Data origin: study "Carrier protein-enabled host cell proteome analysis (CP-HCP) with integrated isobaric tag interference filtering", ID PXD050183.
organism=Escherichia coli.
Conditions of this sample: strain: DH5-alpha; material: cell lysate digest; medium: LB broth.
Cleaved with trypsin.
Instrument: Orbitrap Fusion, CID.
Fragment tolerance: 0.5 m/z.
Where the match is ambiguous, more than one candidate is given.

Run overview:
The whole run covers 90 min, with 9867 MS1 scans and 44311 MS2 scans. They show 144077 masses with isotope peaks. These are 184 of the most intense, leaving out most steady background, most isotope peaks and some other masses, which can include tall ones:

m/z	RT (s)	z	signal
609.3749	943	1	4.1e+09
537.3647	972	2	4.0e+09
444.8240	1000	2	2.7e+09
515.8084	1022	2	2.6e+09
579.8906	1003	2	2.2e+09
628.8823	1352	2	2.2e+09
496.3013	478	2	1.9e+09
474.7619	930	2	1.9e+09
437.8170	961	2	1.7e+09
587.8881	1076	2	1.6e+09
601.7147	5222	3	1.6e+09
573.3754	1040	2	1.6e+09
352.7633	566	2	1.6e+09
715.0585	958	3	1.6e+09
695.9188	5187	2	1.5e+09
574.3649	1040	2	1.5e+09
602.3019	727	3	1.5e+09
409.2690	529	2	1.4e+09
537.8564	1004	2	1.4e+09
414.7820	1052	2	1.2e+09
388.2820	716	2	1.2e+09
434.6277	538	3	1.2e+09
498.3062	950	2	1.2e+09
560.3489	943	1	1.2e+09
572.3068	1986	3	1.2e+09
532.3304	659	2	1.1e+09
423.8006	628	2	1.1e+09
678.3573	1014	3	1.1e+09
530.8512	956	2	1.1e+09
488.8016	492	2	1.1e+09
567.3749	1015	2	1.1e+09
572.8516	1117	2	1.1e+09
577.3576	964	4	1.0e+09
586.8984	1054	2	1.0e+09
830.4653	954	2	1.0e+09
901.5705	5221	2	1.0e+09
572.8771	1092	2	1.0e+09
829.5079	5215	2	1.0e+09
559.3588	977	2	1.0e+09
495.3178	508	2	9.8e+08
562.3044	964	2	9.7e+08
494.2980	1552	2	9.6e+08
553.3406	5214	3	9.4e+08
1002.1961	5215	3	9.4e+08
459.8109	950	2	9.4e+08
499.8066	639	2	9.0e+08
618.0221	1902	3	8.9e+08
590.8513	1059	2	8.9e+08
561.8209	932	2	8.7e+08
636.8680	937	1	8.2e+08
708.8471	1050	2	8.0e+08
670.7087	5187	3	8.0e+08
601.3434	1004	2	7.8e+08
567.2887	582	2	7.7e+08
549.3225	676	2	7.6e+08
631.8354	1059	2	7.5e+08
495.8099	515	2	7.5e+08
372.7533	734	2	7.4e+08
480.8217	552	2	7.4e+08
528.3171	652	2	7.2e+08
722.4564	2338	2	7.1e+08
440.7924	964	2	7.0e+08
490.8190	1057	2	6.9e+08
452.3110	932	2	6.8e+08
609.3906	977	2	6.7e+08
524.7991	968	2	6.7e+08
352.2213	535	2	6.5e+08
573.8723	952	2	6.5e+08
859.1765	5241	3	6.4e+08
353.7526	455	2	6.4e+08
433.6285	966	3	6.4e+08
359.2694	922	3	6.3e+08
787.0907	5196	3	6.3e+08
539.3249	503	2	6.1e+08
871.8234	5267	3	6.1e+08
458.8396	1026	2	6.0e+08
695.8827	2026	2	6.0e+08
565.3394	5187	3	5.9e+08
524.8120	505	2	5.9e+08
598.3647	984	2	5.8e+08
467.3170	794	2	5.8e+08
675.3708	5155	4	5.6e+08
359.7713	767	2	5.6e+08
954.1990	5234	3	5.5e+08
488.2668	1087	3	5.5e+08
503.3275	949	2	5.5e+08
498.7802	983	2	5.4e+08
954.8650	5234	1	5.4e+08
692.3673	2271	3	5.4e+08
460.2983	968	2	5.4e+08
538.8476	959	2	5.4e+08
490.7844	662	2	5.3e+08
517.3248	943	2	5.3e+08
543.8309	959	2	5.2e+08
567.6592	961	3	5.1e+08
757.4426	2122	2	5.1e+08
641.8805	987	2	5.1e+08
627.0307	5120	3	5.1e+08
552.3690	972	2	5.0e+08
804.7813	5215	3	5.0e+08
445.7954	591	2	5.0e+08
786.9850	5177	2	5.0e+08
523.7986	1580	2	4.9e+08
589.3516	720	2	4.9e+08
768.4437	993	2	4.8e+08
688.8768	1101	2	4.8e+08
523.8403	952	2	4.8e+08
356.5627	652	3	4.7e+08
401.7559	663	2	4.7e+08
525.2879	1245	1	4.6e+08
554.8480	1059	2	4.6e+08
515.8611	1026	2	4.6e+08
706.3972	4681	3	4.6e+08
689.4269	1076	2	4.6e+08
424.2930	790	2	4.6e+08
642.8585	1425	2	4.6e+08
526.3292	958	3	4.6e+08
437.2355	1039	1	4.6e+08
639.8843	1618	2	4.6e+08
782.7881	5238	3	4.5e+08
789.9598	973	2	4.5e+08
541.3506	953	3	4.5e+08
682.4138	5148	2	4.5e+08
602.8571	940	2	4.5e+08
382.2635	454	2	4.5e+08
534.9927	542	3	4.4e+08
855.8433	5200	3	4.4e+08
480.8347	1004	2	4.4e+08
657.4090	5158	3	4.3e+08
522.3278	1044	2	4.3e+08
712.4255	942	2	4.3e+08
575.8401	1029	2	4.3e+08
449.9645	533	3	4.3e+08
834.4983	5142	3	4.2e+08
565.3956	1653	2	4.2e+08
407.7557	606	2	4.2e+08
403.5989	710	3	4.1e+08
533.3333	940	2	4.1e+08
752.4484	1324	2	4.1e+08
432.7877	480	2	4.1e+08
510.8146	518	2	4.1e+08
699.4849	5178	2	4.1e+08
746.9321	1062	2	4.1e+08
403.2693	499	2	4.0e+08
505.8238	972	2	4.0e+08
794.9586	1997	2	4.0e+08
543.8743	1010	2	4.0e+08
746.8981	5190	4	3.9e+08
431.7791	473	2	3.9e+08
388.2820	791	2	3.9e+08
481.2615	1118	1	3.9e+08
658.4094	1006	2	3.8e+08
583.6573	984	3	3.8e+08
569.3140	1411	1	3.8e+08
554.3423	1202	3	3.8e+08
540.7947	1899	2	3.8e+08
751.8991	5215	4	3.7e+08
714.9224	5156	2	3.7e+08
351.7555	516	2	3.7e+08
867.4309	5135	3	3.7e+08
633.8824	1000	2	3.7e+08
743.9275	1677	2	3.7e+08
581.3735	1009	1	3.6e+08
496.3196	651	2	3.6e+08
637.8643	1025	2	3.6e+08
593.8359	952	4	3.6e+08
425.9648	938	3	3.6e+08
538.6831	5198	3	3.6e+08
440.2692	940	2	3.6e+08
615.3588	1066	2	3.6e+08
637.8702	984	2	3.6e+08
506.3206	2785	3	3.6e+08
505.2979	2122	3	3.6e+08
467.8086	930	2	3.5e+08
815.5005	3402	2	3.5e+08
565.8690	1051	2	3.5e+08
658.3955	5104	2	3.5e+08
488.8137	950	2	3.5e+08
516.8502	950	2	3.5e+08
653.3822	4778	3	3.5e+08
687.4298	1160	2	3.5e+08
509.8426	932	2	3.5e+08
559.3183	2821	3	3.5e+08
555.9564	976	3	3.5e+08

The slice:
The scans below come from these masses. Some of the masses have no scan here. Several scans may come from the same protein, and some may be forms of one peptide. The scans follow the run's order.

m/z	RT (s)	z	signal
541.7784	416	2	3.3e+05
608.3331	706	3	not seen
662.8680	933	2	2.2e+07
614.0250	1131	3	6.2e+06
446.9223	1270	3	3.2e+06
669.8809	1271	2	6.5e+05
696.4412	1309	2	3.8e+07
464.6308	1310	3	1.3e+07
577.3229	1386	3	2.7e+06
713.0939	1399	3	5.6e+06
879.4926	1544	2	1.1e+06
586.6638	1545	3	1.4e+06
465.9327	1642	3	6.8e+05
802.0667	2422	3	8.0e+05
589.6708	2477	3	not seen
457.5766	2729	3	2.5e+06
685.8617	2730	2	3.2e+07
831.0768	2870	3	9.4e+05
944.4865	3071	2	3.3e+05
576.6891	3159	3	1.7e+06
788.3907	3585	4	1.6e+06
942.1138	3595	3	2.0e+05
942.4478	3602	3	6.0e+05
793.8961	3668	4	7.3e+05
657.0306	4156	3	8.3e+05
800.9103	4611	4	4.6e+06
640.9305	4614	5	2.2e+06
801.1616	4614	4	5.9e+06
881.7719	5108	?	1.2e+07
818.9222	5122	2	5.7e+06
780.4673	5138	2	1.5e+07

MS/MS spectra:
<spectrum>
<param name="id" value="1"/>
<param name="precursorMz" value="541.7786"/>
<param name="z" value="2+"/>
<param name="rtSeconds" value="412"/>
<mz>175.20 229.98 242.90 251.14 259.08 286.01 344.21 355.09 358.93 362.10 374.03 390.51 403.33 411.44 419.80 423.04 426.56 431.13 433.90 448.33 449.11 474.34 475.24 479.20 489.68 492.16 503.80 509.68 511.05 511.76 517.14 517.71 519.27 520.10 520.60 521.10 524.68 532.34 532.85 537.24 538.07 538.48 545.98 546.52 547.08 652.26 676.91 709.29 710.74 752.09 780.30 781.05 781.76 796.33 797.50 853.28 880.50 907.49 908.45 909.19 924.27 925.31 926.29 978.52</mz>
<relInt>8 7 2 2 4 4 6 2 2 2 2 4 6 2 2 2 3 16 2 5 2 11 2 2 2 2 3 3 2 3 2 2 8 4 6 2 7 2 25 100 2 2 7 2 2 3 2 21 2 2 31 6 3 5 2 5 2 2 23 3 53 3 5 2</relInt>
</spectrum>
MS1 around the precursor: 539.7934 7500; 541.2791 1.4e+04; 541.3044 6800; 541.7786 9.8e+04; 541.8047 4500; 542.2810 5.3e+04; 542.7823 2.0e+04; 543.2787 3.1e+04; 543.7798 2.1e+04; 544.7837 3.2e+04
Matched peaks: y1+ = 175.20, y4+ = 537.24, y5+ = 652.26, y7+ = 796.33, b2+ = 344.21, b3+ = 431.13, b5+ = 709.29, b6+ = 780.30, b7+ = 908.45, y4-H2O+ = 519.27, a1+ = 259.08, a3+ = 403.33, precursor-H2O++ = 532.85, y4+ M+1 = 538.07, y7+ M+1 = 797.50
Sequence: (tmt)-GGSDYAQR (almost certain, 99%)
Protein: HTH-type transcriptional regulator YjiE (yjiE, P39376) (or a close relative)

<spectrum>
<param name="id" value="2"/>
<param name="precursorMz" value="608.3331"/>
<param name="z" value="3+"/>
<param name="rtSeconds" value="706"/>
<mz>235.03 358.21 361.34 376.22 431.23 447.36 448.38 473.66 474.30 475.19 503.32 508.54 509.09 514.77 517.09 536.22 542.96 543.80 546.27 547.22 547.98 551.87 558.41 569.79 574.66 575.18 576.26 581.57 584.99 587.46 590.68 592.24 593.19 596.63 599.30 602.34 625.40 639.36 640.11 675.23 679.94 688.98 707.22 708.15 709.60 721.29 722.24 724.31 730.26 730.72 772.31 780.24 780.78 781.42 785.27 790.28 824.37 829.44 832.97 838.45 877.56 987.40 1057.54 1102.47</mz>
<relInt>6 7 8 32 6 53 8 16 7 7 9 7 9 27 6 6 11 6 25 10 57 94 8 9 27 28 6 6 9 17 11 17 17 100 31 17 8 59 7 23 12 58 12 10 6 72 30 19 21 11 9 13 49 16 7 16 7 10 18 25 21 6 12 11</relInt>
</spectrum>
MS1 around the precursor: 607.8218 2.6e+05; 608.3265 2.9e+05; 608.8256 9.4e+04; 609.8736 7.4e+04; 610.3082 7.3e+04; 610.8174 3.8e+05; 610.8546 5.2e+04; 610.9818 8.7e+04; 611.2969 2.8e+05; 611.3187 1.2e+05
Matched peaks: y1+ = 376.22, y2+ = 447.36, y3+ = 546.27, y4+ = 675.23, y5+ = 790.28, y7++ = 503.32, y8+ = 1102.47, y8++ = 551.87, b3+ = 592.24, b4+ = 721.29, b4++ = 361.34, b6++ = 473.66, b7++ = 517.09, b8++ = 574.66, b9++ = 639.36, b10++ = 688.98, y5-H2O+ = 772.31, y7-H2O+ = 987.40, b10-H2O++ = 679.94, b11++ or y11-H2O++ = 724.31, precursor-H2O+++ = 602.34, y2+ M+1 = 448.38, y3+ M+1 = 547.22, b4+ M+1 = 722.24
Sequence: (tmt)-QPHEPQSDEVAK(tmt) (almost certain, 99%)
Protein: Formate dehydrogenase, nitrate-inducible, major subunit (fdnG, P24183)

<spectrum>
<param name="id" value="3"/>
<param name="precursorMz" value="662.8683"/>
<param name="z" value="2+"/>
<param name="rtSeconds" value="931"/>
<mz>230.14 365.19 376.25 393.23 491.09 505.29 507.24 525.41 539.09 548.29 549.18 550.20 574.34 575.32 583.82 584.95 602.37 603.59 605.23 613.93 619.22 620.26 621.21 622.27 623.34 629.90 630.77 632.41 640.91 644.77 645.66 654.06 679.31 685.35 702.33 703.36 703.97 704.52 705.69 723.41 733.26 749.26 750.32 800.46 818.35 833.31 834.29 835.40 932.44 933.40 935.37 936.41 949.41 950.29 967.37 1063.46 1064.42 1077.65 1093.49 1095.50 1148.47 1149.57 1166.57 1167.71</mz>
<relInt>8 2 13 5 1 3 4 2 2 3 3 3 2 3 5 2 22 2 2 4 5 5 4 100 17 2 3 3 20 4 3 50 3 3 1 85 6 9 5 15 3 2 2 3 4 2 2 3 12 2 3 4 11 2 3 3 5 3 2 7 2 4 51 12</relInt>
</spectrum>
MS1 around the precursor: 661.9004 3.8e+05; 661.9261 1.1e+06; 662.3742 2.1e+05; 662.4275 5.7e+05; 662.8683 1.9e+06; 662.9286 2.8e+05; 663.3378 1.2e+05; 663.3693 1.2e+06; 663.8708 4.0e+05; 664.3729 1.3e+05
Matched peaks: y1+ = 376.25, y2+ = 505.29, y3+ = 602.37, y4+ = 703.36, y5+ = 818.35, y6+ = 932.44, b1+ = 393.23, b2+ = 507.24, b3+ = 622.27, b4+ = 723.41, b6+ = 949.41, y4-H2O+ = 685.35, y5-H2O+ = 800.46, b3-NH3+ = 605.23, a1+ = 365.19, precursor-H2O++ = 654.06, b3+ M+1 = 623.34, y6+ M+1 = 933.40, b6+ M+1 = 950.29
Sequence: (tmt)-YNDTPEK(tmt) (almost certain, 99%)
Protein: 3-oxoacyl-[acyl-carrier-protein] synthase 1 (fabB, P0A953)

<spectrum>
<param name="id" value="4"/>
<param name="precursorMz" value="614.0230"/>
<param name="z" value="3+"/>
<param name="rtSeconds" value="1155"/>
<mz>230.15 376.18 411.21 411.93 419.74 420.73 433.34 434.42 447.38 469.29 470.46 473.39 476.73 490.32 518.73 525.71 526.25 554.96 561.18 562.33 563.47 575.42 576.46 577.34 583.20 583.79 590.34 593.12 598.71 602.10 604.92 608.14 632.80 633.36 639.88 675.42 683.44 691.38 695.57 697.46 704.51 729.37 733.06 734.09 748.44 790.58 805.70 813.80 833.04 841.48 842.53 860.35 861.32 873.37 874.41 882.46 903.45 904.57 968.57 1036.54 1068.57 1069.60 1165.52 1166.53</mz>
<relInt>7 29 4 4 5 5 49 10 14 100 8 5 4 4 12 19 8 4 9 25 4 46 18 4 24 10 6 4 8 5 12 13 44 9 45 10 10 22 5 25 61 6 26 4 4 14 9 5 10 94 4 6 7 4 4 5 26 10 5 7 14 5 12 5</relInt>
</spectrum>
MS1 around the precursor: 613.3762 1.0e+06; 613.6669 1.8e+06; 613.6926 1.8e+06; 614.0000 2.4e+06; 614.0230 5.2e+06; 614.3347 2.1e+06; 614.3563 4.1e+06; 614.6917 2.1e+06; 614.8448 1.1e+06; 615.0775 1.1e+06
Matched peaks: y1+ = 376.18, y2+ = 433.34, y3+ = 562.33, y4+ = 691.38, y5+ = 790.58, y6++ = 469.29, b4+ = 903.45, b5++ = 525.71, b6++ = 575.42, b7++ = 639.88, b8++ = 704.51, b9++ = 733.06, precursor-H2O+++ = 608.14, y2+ M+1 = 434.42, y3+ M+1 = 563.47, b4+ M+1 = 904.57
Sequence: (tmt)-MAK(tmt)NFVEEGK(tmt) (highly likely, 85%)
Protein: DUF2190 family protein (ECs_0830, Q8X864)

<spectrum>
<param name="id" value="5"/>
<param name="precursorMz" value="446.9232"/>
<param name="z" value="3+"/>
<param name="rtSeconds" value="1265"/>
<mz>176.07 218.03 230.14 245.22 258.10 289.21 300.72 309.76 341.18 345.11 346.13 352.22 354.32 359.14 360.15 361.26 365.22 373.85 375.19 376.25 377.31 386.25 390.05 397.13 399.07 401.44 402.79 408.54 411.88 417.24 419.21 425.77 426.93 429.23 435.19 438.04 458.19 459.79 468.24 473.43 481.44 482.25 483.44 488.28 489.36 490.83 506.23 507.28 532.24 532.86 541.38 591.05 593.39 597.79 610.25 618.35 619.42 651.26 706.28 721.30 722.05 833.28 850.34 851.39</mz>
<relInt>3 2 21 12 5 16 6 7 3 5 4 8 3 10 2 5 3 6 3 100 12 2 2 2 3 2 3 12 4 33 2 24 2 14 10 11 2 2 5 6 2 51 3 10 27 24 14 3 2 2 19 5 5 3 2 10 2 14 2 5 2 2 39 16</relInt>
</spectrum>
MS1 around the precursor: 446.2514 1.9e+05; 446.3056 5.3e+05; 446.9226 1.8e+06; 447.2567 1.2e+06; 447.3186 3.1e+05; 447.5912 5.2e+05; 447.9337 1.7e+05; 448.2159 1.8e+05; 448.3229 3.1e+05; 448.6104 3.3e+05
Matched peaks: y1+ = 376.25, y2+ = 489.36, y3+ = 618.35, y5++ = 417.24, y6++ = 490.83, y7++ = 541.38, y8++ = 597.79, b3+ = 258.10, b4+ = 359.14, b5+ = 506.23, b6+ = 593.39, b7+ = 721.30, b7++ = 361.26, b8+ = 850.34, b8++ = 425.77, b9++ = 482.25, b4-H2O+ = 341.18, b5-H2O+ = 488.28, a3+ = 230.14, b4+ M+1 = 360.15, y1+ M+1 = 377.31, b5+ M+1 = 507.28, y3+ M+1 = 619.42, b8+ M+1 = 851.39
Sequence: SGITFSQELK(tmt) (almost certain, 99%)
Protein: 3-oxoacyl-[acyl-carrier-protein] synthase 1 (fabB, P0A953)

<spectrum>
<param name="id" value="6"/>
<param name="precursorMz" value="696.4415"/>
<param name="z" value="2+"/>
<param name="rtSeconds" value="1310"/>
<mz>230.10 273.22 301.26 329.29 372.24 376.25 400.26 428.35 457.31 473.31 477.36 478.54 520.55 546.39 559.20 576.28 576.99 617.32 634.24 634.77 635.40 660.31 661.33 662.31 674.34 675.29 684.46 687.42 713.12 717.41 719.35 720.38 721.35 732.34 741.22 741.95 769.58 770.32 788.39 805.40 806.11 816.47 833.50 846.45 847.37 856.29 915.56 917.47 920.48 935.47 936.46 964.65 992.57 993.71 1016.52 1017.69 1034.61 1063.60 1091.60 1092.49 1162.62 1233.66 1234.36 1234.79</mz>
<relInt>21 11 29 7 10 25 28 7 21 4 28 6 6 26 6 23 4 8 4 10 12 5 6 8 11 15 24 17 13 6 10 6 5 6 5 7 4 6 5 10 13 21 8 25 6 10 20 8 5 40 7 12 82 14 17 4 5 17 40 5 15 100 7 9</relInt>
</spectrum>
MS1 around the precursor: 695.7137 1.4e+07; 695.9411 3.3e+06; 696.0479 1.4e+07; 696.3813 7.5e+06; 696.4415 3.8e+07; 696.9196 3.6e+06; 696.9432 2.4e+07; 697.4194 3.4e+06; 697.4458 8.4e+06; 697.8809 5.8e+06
Matched peaks: y1+ = 376.25, y2+ = 477.36, y3+ = 576.28, y4+ = 675.29, y6+ = 935.47, y7+ = 992.57, y8+ = 1091.60, y8++ = 546.39, b1+ = 301.26, b2+ = 400.26, b3+ = 457.31, b5+ = 717.41, b6+ = 816.47, b7+ = 915.56, b8+ = 1016.52, y4-H2O++ = 329.29, y6-H2O+ = 917.47, a1+ = 273.22, a2+ = 372.24, a6+ = 788.39, precursor-H2O++ = 687.42, y2+ M+1 = 478.54, y6+ M+1 = 936.46, y7+ M+1 = 993.71, b8+ M+1 = 1017.69, y8+ M+1 = 1092.49
Sequence: (tmt)-AVGPYVVTK(tmt) (almost certain, 99%)
Protein: 3-oxoacyl-[acyl-carrier-protein] synthase 1 (fabB, P0A953)

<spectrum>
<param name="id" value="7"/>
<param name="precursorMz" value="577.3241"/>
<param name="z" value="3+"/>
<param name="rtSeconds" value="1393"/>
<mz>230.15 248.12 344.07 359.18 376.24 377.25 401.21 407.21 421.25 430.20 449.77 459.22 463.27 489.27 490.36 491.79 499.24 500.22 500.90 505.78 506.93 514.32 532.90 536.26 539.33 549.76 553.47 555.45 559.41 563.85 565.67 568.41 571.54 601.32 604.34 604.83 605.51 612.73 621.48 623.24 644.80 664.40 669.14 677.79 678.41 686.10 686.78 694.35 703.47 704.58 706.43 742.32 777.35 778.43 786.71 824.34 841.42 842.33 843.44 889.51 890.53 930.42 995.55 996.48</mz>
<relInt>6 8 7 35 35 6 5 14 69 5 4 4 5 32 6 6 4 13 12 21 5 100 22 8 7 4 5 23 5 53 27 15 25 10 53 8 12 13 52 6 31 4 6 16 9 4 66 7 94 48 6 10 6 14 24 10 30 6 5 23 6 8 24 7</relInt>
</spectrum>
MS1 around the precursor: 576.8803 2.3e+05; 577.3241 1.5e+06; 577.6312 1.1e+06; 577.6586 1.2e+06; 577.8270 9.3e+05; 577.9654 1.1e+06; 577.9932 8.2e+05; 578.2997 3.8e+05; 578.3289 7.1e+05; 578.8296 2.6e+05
Matched peaks: y1+ = 376.24, y3+ = 604.34, y4+ = 703.47, y5+ = 889.51, y9++ = 686.78, b6+ = 841.42, b6++ = 421.25, b8++ = 563.85, b10++ = 677.79, b6-NH3+ = 824.34, b3+ or y2+ = 489.27, y8++ or b9++ = 621.48, precursor-H2O+++ = 571.54, y1+ M+1 = 377.25, y4+ M+1 = 704.58, b6+ M+1 = 842.33, y5+ M+1 = 890.53
Sequence: (tmt)-GAMTNHWVDIK(tmt) (almost certain, 99%)
Protein: Formate dehydrogenase, nitrate-inducible, major subunit (fdnG, P24183) (or a close relative)

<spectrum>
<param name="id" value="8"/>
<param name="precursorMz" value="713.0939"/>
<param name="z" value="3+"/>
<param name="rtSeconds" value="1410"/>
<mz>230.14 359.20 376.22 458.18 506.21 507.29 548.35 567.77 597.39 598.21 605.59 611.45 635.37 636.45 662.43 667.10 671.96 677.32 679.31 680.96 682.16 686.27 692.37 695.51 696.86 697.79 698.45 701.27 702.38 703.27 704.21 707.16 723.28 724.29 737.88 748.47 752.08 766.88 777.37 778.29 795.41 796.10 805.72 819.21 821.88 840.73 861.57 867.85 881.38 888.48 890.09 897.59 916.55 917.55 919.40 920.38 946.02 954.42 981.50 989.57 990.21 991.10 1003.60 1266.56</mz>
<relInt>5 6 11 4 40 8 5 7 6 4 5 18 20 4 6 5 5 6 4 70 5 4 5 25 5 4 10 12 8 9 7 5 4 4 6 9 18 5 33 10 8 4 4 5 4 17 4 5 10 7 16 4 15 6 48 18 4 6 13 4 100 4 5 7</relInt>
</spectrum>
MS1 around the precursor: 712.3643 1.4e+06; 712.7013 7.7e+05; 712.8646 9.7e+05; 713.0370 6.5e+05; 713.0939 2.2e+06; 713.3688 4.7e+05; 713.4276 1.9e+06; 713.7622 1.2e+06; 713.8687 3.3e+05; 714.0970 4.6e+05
Matched peaks: y1+ = 376.22, y3+ = 548.35, y4+ = 635.37, y5+ = 748.47, y7+ = 916.55, y8+ = 1003.60, y9++ = 680.96, y11++ = 766.88, y12++ = 840.73, y13++ = 890.09, b2+ = 458.18, b4+ = 662.43, b5+ = 777.37, b6++ = 567.77, b7++ = 611.45, b9++ = 695.51, b10++ = 752.08, b11++ = 795.41, b13++ = 881.38, y4+ M+1 = 636.45, b5+ M+1 = 778.29, y7+ M+1 = 917.55
Sequence: (tmt)-EVFGDK(tmt)SPAISATK(tmt) (almost certain, 99%)
Protein: 3-oxoacyl-[acyl-carrier-protein] synthase 1 (fabB, P0A953)

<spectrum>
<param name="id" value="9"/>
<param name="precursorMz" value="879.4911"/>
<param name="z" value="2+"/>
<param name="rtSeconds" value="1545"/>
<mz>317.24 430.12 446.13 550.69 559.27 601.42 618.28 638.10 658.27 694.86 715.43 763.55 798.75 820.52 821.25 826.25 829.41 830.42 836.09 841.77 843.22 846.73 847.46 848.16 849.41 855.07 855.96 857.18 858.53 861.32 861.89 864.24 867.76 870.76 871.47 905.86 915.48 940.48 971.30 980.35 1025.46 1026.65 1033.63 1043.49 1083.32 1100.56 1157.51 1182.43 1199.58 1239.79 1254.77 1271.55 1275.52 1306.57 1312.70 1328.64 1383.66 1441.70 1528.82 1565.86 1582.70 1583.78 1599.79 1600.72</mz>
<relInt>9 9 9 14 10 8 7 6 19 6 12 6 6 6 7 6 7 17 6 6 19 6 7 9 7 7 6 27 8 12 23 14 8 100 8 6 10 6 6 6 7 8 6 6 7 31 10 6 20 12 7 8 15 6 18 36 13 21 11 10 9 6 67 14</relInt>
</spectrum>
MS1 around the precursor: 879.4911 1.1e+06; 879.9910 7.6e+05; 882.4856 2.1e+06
Matched peaks: y4+ = 446.13, y5+ = 559.27, y6+ = 658.27, y8+ = 915.48, y9+ = 1043.49, y10+ = 1157.51, y11+ = 1271.55, y12+ = 1328.64, y13+ = 1441.70, b1+ = 317.24, b2+ = 430.12, b4+ = 601.42, b5+ = 715.43, b7+ = 971.30, b8+ = 1100.56, b9+ = 1199.58, b10+ = 1312.70, b11+ = 1383.66, b13+ = 1583.78, y9-H2O+ = 1025.46, b6-NH3+ = 826.25, b13-H2O+ = 1565.86, precursor-H2O++ = 870.76
Sequence: (tmt)-SIGNNQQEVLASLR (almost certain, 99%)
Protein: 3-oxoacyl-[acyl-carrier-protein] synthase 1 (fabB, P0A953)

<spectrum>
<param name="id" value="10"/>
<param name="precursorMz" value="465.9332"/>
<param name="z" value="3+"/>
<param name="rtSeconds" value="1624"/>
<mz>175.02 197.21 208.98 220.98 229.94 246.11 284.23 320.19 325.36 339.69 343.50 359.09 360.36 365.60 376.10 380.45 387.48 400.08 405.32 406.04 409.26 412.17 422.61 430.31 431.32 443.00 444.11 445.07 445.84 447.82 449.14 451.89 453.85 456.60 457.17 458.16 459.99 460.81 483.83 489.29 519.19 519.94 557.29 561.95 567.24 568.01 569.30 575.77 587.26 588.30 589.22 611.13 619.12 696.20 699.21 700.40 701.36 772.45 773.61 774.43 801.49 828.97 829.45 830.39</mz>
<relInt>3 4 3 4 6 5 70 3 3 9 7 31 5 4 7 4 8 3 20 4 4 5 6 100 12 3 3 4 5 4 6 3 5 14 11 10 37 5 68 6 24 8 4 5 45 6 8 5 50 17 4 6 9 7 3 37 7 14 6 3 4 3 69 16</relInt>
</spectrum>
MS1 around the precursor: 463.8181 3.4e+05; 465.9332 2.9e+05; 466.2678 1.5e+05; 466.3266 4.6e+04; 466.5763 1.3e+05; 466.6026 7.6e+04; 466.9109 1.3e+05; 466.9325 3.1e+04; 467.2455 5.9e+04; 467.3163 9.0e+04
Matched peaks: y1+ = 175.02, y2+ = 246.11, y3+ = 359.09, y5+ = 567.24, y5++ = 284.23, y6+ = 696.20, y7++ = 405.32, b3+ = 587.26, b4+ = 700.40, b5+ = 829.45, b6++ = 483.83, b7++ = 519.19, b8++ = 575.77, y6-H2O++ = 339.69, y4+ or a2+ = 430.31, precursor-H2O+++ = 459.99, b3+ M+1 = 588.30, b4+ M+1 = 701.36, b5+ M+1 = 830.39
Sequence: (tmt)-VEELEHALAR (almost certain, 99%)
Protein: 3-oxoacyl-[acyl-carrier-protein] synthase 1 (fabB, P0A953)

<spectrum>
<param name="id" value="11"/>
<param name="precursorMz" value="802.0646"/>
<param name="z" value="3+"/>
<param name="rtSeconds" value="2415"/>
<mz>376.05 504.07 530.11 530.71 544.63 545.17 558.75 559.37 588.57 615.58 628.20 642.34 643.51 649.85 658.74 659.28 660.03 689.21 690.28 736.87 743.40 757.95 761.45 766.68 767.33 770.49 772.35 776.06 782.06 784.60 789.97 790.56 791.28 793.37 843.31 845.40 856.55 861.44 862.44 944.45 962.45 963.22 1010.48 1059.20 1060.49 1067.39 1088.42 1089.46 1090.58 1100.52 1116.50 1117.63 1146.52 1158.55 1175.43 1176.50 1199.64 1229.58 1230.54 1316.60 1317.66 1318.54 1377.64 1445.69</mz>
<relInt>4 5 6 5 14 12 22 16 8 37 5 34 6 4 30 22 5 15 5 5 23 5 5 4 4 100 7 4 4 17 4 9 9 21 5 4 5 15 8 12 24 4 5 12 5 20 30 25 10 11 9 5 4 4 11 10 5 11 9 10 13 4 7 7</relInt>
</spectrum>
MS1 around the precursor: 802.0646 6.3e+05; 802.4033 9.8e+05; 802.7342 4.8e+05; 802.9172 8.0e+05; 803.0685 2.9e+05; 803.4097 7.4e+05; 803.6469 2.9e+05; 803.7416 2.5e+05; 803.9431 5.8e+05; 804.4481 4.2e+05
Matched peaks: y5+ = 628.20, y6+ = 791.28, y9+ = 1088.42, y9++ = 544.63, y10+ = 1175.43, y10++ = 588.57, b4+ = 689.21, b9+ = 1116.50, b9++ = 558.75, b10+ = 1229.58, b10++ = 615.58, b11+ = 1316.60, b11++ = 658.74, b18++ = 1067.39, b11-H2O++ = 649.85, y15-NH3++ or y15-H2O++ = 793.37, b4+ M+1 = 690.28, y9+ M+1 = 1089.46, b9+ M+1 = 1117.63, y10+ M+1 = 1176.50, b10+ M+1 = 1230.54
Sequence: (tmt)-MEQAIADAGLSPEAYQNNPR (highly likely, 90%)
Protein: 3-oxoacyl-[acyl-carrier-protein] synthase 1 (fabB, P0A953)

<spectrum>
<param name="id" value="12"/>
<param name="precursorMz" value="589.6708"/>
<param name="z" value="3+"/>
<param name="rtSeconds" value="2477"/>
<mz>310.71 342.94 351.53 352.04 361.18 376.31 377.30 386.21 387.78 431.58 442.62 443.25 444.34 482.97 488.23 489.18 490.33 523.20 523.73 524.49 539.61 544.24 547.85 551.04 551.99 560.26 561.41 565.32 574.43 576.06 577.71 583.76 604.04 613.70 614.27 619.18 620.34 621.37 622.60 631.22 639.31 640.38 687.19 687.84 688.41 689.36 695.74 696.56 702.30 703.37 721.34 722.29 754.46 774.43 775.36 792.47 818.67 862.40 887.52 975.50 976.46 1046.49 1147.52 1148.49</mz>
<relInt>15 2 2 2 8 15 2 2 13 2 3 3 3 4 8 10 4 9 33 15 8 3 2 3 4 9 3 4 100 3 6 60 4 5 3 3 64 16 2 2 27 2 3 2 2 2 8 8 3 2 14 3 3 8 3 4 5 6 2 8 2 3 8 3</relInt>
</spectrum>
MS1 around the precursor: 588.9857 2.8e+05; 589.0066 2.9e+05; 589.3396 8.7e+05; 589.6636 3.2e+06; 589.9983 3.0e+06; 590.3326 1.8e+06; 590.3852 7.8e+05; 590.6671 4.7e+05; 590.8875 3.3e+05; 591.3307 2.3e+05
Matched peaks: y1+ = 376.31, y2+ = 523.20, y3+ = 620.34, y3++ = 310.71, y4+ = 721.34, y4++ = 361.18, y5+ = 792.47, b4+ = 544.24, b5+ = 631.22, b6+ = 702.30, b7+ = 862.40, b8+ = 975.50, b8++ = 488.23, b9+ = 1046.49, b9++ = 523.73, b10+ = 1147.52, b10++ = 574.43, b12++ = 696.56, y5-H2O+ = 774.43, y6-H2O+ = 887.52, y8-NH3++ or y8-H2O++ = 560.26, precursor-H2O+++ = 583.76, y1+ M+1 = 377.30, y3+ M+1 = 621.37, y4+ M+1 = 722.29, b8+ M+1 = 976.46, b10+ M+1 = 1148.49
Sequence: (tmt)-ASGVSAC(cam)LATPFK(tmt) (almost certain, 99%)
Protein: 3-oxoacyl-[acyl-carrier-protein] synthase 1 (fabB, P0A953)

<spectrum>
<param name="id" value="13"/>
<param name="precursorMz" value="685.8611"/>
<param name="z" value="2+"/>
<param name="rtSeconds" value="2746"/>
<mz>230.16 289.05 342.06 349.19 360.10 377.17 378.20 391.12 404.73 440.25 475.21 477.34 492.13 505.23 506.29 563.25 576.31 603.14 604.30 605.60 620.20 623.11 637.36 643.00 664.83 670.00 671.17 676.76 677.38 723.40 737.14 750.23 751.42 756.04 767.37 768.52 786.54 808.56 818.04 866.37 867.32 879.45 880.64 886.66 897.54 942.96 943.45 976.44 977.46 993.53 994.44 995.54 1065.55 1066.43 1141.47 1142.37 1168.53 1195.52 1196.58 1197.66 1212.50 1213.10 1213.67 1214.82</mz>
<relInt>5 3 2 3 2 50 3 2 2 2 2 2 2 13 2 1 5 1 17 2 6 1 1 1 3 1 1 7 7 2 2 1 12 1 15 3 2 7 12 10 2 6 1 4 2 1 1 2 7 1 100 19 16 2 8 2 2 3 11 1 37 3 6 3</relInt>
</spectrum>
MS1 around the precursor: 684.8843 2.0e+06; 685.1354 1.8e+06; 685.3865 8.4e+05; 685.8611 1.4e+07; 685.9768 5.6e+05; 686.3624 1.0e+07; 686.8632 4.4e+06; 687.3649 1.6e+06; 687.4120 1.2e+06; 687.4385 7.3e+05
Matched peaks: y6+ = 620.20, y7+ = 767.37, y8+ = 866.37, y9+ = 994.44, b2+ = 505.23, b3+ = 604.30, b4+ = 751.42, b5+ = 808.56, b6+ = 879.45, b8+ = 1065.55, b9+ = 1196.58, y2-NH3+ = 289.05, a1+ = 349.19, a2+ = 477.34, a3+ = 576.31, y3+ or b1+ = 377.17, precursor-H2O++ = 676.76, b2+ M+1 = 506.29, y7+ M+1 = 768.52, y8+ M+1 = 867.32, b6+ M+1 = 880.64, y9+ M+1 = 995.54, b8+ M+1 = 1066.43, b9+ M+1 = 1197.66
Sequence: (tmt)-FQVFGADAMR (almost certain, 99%)
Protein: 3-oxoacyl-[acyl-carrier-protein] synthase 1 (fabB, P0A953)

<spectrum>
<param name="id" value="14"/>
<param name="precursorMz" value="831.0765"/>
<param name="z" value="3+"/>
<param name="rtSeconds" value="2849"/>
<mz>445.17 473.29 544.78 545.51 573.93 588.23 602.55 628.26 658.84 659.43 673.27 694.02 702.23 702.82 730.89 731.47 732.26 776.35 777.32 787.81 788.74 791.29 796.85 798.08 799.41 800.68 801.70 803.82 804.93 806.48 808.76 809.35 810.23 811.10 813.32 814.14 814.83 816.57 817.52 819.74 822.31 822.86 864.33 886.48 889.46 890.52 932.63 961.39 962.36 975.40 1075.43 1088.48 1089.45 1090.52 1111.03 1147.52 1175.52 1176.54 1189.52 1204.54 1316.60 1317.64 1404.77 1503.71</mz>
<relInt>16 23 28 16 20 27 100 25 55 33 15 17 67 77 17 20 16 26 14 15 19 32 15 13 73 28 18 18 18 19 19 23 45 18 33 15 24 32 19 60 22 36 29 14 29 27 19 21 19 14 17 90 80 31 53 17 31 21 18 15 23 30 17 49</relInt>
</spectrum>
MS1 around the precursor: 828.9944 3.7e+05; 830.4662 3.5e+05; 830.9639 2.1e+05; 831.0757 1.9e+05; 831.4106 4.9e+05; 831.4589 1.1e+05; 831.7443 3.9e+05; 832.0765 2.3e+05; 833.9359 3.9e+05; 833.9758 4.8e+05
Relative to scan 11, this peptide measures about 87.04 Da heavier. The peaks in common include that scan's y5+, y6+, y9+, y9++, y10+ and y10++. Moved by the same mass, divided by the ion's charge: scan 11's b4+ to 776.35 (b5+ here), b9++ to 602.55 (b10++ here), b10+ to 1316.60 (b11+ here), b10++ to 658.84 (b11++ here).
Matched peaks: y5+ = 628.26, y6+ = 791.29, y9+ = 1088.48, y9++ = 544.78, y10+ = 1175.52, y10++ = 588.23, y12++ = 673.27, b5+ = 776.35, b6+ = 889.46, b8+ = 1075.43, b10++ = 602.55, b11+ = 1316.60, b11++ = 658.84, b12++ = 702.82, b16++ = 932.63, b14-H2O++ = 806.48, b5+ M+1 = 777.32, y10+ M+1 = 1176.54
Sequence: (tmt)-SMEQAIADAGLSPEAYQNNPR (highly likely, 90%)
Protein: 3-oxoacyl-[acyl-carrier-protein] synthase 1 (fabB, P0A953)

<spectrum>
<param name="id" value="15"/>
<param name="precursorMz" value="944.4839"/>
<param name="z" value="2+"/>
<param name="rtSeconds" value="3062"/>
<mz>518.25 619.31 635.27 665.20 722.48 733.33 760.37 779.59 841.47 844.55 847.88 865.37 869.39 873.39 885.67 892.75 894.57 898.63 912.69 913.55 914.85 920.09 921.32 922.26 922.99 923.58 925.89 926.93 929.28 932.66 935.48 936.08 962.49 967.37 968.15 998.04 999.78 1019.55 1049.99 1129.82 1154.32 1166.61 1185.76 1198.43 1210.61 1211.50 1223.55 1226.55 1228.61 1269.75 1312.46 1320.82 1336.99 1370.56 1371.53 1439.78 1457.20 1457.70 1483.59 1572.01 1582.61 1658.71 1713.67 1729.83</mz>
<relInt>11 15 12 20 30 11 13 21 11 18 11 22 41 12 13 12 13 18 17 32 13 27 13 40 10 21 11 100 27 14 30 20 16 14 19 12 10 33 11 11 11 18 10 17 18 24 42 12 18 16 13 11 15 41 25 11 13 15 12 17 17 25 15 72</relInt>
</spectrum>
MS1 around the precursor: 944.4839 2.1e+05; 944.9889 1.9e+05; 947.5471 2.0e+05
Matched peaks: y5+ = 619.31, y9+ = 962.49, y10+ = 1019.55, y11+ = 1166.61, y12+ = 1223.55, y13+ = 1370.56, y14+ = 1457.70, b4+ = 665.20, b5+ = 722.48, b6+ = 869.39, b10+ = 1198.43, b11+ = 1269.75, b13+ = 1483.59, b14+ = 1582.61, b15+ = 1713.67, a6+ = 841.47, b3+ or y4+ = 518.25, precursor-H2O++ = 935.48, y13+ M+1 = 1371.53
Sequence: (tmt)-SNSFGFGGTNATLVMR (almost certain, 99%)
Protein: 3-oxoacyl-[acyl-carrier-protein] synthase 1 (fabB, P0A953)

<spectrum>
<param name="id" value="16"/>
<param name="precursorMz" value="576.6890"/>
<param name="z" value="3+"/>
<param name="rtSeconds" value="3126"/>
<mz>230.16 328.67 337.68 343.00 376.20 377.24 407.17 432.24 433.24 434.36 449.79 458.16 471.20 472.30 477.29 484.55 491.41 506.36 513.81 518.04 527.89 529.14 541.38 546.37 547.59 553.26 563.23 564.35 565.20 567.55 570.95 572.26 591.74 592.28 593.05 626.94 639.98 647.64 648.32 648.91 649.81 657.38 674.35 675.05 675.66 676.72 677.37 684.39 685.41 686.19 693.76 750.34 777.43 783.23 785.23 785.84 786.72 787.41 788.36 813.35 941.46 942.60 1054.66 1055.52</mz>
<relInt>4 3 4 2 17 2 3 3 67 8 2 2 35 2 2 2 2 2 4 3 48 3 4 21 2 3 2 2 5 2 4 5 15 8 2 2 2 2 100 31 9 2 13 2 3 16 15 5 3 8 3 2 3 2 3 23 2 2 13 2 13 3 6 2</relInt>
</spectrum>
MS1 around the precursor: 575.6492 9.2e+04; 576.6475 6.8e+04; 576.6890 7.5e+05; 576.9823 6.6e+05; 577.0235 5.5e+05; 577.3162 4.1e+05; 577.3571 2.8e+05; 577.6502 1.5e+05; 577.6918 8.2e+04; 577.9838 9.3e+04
Matched peaks: y1+ = 376.20, y2+ = 433.24, y3+ = 546.37, y4+ = 674.35, y4++ = 337.68, y5+ = 787.41, y8++ = 572.26, b5+ = 684.39, b6+ = 813.35, b6++ = 407.17, b7+ = 941.46, b7++ = 471.20, b8+ = 1054.66, b8++ = 527.89, b9++ = 591.74, b10++ = 648.32, b11++ = 676.72, y1+ M+1 = 377.24, y2+ M+1 = 434.36, b5+ M+1 = 685.41, b7+ M+1 = 942.60, b8+ M+1 = 1055.52
Sequence: (tmt)-IGNAVEQIQLGK(tmt) (almost certain, 99%)
Protein: 3-oxoacyl-[acyl-carrier-protein] synthase 1 (fabB, P0A953)

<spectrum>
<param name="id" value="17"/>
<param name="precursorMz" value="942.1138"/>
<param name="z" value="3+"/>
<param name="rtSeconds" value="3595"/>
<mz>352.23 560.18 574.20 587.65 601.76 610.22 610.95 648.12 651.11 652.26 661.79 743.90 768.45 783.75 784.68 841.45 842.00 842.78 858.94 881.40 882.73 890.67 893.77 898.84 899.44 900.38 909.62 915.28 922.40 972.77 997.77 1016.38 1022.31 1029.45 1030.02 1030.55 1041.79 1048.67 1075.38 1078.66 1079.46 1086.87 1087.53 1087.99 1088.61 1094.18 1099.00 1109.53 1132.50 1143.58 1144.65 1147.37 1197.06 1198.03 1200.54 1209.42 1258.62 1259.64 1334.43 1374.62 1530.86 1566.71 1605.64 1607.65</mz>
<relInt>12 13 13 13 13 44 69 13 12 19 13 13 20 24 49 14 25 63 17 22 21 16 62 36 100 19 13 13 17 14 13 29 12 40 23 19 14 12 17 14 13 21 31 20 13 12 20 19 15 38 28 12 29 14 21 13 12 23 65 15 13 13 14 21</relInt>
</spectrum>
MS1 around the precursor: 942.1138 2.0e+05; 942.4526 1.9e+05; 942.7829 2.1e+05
Matched peaks: y3+ = 652.26, y5+ = 881.40, y7+ = 1143.58, y8+ = 1258.62, y11+ = 1605.64, b8++ = 610.22, b11+ = 1566.71, b11++ = 783.75, b12++ = 841.45, b13++ = 898.84, b14++ = 972.77, b15++ = 1029.45, b16++ = 1086.87, y7+ M+1 = 1144.65
Sequence: (tmt)-RAEQYLNDMTDDDFNDFK(tmt)E (more likely than not, 80%)
Protein: Antitoxin YafN (yafN, Q47156), if the peptide is right

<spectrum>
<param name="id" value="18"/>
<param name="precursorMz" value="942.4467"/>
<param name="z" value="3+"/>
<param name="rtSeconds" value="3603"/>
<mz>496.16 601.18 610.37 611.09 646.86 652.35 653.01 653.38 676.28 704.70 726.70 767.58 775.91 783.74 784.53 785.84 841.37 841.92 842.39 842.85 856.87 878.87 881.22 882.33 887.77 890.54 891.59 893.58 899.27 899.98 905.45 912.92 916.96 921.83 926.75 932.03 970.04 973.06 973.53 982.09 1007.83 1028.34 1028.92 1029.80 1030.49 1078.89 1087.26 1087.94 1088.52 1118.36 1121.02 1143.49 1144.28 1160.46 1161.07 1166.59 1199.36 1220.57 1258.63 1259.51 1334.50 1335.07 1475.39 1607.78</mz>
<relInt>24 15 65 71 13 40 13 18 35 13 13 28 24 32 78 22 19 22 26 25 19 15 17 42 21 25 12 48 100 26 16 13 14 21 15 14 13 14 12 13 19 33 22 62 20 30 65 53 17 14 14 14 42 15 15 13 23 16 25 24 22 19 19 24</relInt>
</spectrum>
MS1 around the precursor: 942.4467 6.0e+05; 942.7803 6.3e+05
Matched peaks: y3+ = 652.35, y4+ = 767.58, y5+ = 881.22, y6+ = 1028.34, y7+ = 1143.49, y8+ = 1258.63, b8++ = 611.09, b9++ = 676.28, b11++ = 784.53, b12++ = 841.92, b13++ = 899.27, b14++ = 973.06, b15++ = 1029.80, b16++ = 1087.26, b17++ = 1161.07, b18+++ = 893.58, b7-NH3+ = 1088.52, b13-H2O++ = 890.54, b8+ or y18++ = 1220.57, y8+ M+1 = 1259.51
Sequence: (tmt)-RAEQ(deam)YLNDMTDDDFNDFK(tmt)E (about even, 45%); alternatively (tmt)-RAEQYLN(deam)DMTDDDFNDFK(tmt)E (about even, 40%)
The peaks do not settle the modification site.
Protein: Antitoxin YafN (yafN, Q47156)

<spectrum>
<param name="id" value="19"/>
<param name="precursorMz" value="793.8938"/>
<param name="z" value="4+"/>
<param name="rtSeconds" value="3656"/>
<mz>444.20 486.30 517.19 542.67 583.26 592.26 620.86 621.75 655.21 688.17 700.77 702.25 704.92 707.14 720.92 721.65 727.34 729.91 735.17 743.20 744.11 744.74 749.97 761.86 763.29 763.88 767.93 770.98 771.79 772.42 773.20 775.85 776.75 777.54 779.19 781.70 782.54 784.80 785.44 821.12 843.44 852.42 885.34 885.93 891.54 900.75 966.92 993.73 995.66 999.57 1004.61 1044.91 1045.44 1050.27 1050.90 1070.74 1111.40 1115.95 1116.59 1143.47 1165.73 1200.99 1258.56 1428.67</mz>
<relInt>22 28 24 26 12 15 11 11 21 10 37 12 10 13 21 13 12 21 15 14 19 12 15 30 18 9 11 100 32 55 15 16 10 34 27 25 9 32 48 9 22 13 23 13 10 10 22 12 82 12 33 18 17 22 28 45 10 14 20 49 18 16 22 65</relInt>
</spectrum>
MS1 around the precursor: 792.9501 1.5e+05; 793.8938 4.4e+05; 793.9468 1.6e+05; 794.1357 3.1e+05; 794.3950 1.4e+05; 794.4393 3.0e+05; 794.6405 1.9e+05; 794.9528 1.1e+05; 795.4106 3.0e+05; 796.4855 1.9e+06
Matched peaks: y8+ = 772.42, y9+ = 843.44, y15++ = 727.34, y16++ = 770.98, y19++ = 885.34, y20++ = 966.92, y21++ = 995.66, y22++ = 1044.91, b7++ = 486.30, b9++ = 592.26, b10++ = 620.86, b19++ = 1050.90, b20++ = 1115.95, b22++ = 1200.99, b21++ or b9-H2O+ = 1165.73
Sequence: (tmt)-GAHIYAEIVGYGATSDGADMVAPSGEGAVR with a sodium ion in place of a proton (+21.982 Da) (unlocalised) (about even, 40%)
Protein: 3-oxoacyl-[acyl-carrier-protein] synthase 1 (fabB, P0A953), if the peptide is right

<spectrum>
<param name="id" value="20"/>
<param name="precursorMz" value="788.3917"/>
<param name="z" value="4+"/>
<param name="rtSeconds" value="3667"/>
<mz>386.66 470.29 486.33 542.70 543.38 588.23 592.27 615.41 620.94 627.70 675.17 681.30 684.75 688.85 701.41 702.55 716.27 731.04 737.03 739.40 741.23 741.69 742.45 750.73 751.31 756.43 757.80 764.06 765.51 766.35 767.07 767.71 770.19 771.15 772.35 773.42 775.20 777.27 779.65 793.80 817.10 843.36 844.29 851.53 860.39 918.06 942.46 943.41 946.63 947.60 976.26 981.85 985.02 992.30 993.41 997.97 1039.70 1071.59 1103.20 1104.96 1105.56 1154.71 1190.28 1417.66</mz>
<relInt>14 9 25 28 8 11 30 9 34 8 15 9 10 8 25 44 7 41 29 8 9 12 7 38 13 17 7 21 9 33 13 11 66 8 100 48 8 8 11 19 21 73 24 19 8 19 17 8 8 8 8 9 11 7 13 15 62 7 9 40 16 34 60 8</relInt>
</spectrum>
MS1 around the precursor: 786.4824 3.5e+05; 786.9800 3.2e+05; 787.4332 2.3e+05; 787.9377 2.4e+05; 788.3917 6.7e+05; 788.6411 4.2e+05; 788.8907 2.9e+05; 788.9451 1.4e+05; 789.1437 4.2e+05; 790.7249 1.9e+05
Matched peaks: y6+ = 588.23, y7+ = 675.17, y8+ = 772.35, y9+ = 843.36, y10+ = 942.46, y15++ = 716.27, b7++ = 486.33, b9++ = 592.27, b10++ = 620.94, b11++ = 702.55, b12++ = 731.04, b13++ = 766.35, b14++ = 817.10, b15++ = 860.39, b16++ = 918.06, b17++ = 946.63, b18++ = 981.85, b19++ = 1039.70, b20++ = 1104.96, b21++ = 1154.71, b22++ = 1190.28, b15-H2O++ = 851.53, y8++ or b5++ = 386.66, y8+ M+1 = 773.42, y9+ M+1 = 844.29, y10+ M+1 = 943.41
Sequence: (tmt)-GAHIYAEIVGYGATSDGADMVAPSGEGAVR (almost certain, 99%)
Protein: 3-oxoacyl-[acyl-carrier-protein] synthase 1 (fabB, P0A953)

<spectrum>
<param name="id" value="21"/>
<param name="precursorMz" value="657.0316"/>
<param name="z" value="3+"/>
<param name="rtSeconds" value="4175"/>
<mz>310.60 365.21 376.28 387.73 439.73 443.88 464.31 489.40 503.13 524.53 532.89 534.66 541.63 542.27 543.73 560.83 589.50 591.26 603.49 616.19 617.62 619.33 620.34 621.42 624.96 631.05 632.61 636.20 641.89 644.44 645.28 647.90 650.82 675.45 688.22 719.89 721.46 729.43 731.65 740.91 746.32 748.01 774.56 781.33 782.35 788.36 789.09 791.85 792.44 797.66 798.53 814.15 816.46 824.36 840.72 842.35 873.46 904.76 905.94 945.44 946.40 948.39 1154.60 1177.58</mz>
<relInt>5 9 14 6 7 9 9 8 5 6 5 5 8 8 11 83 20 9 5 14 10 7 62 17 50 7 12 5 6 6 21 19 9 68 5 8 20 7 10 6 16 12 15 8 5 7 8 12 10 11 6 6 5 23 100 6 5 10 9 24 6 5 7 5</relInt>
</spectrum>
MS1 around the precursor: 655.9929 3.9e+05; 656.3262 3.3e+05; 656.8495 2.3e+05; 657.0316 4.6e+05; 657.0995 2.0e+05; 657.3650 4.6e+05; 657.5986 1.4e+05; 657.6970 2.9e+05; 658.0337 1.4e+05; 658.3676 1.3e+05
Relative to scan 12, the neutral mass is about 202.08 Da heavier. The peaks in common include that scan's y1+, y3+, y4+ and y5+. Moved by the same mass, divided by the ion's charge: scan 12's b4+ to 746.32 (b6+ here), b8+ to 1177.58 (b10+ here), b8++ to 589.50 (b10++ here), b9++ to 624.96 (b11++ here), b10++ to 675.45 (b12++ here).
Matched peaks: y1+ = 376.28, y3+ = 620.34, y4+ = 721.46, y5+ = 792.44, b3+ = 503.13, b6+ = 746.32, b9++ = 532.89, b10+ = 1177.58, b10++ = 589.50, b11++ = 624.96, b12++ = 675.45, b14++ = 797.66, b8-H2O++ = 443.88, b14-H2O++ = 788.36, a5+ = 619.33, y3+ M+1 = 621.42
Sequence: (tmt)-AMASGVSAC(cam)LATPFK(tmt) (almost certain, 99%)
Protein: 3-oxoacyl-[acyl-carrier-protein] synthase 1 (fabB, P0A953)

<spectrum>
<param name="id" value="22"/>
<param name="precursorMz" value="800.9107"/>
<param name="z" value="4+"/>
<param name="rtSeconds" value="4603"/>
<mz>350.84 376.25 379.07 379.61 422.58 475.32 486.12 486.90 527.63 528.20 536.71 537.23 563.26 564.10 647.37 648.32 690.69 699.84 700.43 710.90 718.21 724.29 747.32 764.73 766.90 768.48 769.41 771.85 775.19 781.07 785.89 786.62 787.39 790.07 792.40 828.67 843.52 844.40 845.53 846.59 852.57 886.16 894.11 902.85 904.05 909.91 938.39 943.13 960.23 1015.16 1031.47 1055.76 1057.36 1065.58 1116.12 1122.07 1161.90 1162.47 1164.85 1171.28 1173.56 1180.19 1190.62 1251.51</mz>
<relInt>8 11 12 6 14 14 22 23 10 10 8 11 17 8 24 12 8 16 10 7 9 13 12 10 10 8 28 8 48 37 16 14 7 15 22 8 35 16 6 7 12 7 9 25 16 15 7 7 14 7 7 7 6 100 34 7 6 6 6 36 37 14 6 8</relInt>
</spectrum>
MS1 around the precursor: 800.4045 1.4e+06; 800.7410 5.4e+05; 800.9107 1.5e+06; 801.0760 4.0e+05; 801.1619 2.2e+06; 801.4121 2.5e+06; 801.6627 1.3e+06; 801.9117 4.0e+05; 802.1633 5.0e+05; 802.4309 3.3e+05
Matched peaks: y1+ = 376.25, y2+ = 475.32, y4+ = 647.37, y6+ = 843.52, y8+ = 1031.47, y13++ = 764.73, y15++ = 902.85, y16++ = 960.23, y20++ = 1173.56, b3+ = 563.26, b4+ = 700.43, b4++ = 350.84, b5++ = 379.07, b7++ = 486.12, b8++ = 536.71, b12++ = 781.07, b18+++ = 724.29, b3+ M+1 = 564.10, y4+ M+1 = 648.32, y6+ M+1 = 844.40
Sequence: (tmt)-MAMHGVDTPIDYLNSHGTSTPVGDVK(tmt) (almost certain, 99%)
Protein: 3-oxoacyl-[acyl-carrier-protein] synthase 1 (fabB, P0A953)

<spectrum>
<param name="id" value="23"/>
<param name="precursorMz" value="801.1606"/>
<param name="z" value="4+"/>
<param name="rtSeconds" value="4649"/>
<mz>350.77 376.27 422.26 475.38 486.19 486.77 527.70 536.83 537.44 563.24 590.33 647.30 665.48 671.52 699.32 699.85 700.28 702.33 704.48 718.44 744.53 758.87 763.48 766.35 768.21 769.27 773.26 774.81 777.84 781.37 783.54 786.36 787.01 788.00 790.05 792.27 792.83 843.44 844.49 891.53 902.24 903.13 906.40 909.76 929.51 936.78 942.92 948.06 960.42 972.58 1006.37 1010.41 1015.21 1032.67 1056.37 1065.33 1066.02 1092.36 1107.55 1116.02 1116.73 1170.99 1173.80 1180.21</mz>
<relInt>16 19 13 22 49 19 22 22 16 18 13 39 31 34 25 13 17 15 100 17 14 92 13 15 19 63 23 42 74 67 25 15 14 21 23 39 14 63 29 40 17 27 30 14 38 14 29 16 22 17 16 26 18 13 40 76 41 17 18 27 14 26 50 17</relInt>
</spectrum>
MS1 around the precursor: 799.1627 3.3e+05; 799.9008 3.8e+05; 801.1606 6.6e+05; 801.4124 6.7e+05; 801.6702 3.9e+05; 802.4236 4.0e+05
Matched peaks: y1+ = 376.27, y2+ = 475.38, y3+ = 590.33, y4+ = 647.30, y6+ = 843.44, y6++ = 422.26, y15++ = 903.13, y16++ = 960.42, y18++ = 1065.33, y19++ = 1116.02, y20++ = 1173.80, y25+++ = 948.06, b3+ = 563.24, b4++ = 350.77, b7++ = 486.19, b8++ = 536.83, b11++ = 699.32, b20++ = 1180.21, y6+ M+1 = 844.49
Sequence: (tmt)-MAMHGVDTPIDYLN(deam)SHGTSTPVGDVK(tmt) (about even, 45%); alternatively (tmt)-MAMHGVDTPIDYLNSHGTSTPVGDVK(tmt) selected as M+1 (less likely, 15%)
Either deamidation, or the instrument picked a heavier isotope.
Protein: 3-oxoacyl-[acyl-carrier-protein] synthase 1 (fabB, P0A953), if the peptide is right

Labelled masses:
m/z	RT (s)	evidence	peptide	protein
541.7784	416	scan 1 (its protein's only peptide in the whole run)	(tmt)-GGSDYAQR	yjiE (or a close relative) (rests on one peptide)
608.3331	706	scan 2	(tmt)-QPHEPQSDEVAK(tmt)	fdnG
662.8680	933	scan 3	(tmt)-YNDTPEK(tmt)	fabB
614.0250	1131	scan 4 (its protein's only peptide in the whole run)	(tmt)-MAK(tmt)NFVEEGK(tmt)	DUF2190 family protein (Q8X864) (rests on one peptide)
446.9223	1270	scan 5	SGITFSQELK(tmt)	fabB
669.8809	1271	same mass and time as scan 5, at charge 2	SGITFSQELK(tmt)	fabB
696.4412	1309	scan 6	(tmt)-AVGPYVVTK(tmt)	fabB
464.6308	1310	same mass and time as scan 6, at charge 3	(tmt)-AVGPYVVTK(tmt)	fabB
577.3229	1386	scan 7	(tmt)-GAMTNHWVDIK(tmt)	fdnG (or a close relative)
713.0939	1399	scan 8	(tmt)-EVFGDK(tmt)SPAISATK(tmt)	fabB
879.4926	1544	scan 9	(tmt)-SIGNNQQEVLASLR	fabB
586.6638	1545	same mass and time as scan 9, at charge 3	(tmt)-SIGNNQQEVLASLR	fabB
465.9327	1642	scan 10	(tmt)-VEELEHALAR	fabB
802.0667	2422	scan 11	(tmt)-MEQAIADAGLSPEAYQNNPR	fabB
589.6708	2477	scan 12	(tmt)-ASGVSAC(cam)LATPFK(tmt)	fabB
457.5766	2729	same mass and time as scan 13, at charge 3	(tmt)-FQVFGADAMR	fabB
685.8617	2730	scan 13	(tmt)-FQVFGADAMR	fabB
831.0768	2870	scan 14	(tmt)-SMEQAIADAGLSPEAYQNNPR	fabB
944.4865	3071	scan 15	(tmt)-SNSFGFGGTNATLVMR	fabB
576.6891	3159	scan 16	(tmt)-IGNAVEQIQLGK(tmt)	fabB
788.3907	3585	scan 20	(tmt)-GAHIYAEIVGYGATSDGADMVAPSGEGAVR	fabB
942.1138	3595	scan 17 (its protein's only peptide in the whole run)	(tmt)-RAEQYLNDMTDDDFNDFK(tmt)E (uncertain)	yafN, if the peptide is right (rests on one peptide)
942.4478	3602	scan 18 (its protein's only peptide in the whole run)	(tmt)-RAEQ(deam)YLNDMTDDDFNDFK(tmt)E (site uncertain)	yafN (rests on one peptide)
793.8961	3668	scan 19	(tmt)-GAHIYAEIVGYGATSDGADMVAPSGEGAVR and a sodium ion in place of a proton (+21.982 Da), position not fixed by the fragments (only a guess)	fabB, if the peptide is right
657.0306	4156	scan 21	(tmt)-AMASGVSAC(cam)LATPFK(tmt)	fabB
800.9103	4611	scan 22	(tmt)-MAMHGVDTPIDYLNSHGTSTPVGDVK(tmt)	fabB
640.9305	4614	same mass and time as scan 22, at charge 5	(tmt)-MAMHGVDTPIDYLNSHGTSTPVGDVK(tmt)	fabB
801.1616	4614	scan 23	(tmt)-MAMHGVDTPIDYLN(deam)SHGTSTPVGDVK(tmt) (only a guess)	fabB, if the peptide is right
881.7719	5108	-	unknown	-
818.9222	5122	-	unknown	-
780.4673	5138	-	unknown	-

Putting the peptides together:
- Scans 2 and 7: 2 peptides of Formate dehydrogenase, nitrate-inducible, major subunit (fdnG, P24183). These scans cover residues 211-221 and 684-695 of its 1015 residues. 1 of the peptides could also come from a close relative.
- Scans 3, 5, 6, 8, 9, 10, 11, 12, 13, 14, 15, 16, 20, 21 and 22: 15 peptides of 3-oxoacyl-[acyl-carrier-protein] synthase 1 (fabB, P0A953). These scans cover residues 14-27, 31-40, 78-98, 112-121, 128-151, 170-181, 211-217, 240-279, 283-308, 315-328 and 387-402 of its 406 residues. Scans 19 and 23 may belong here too.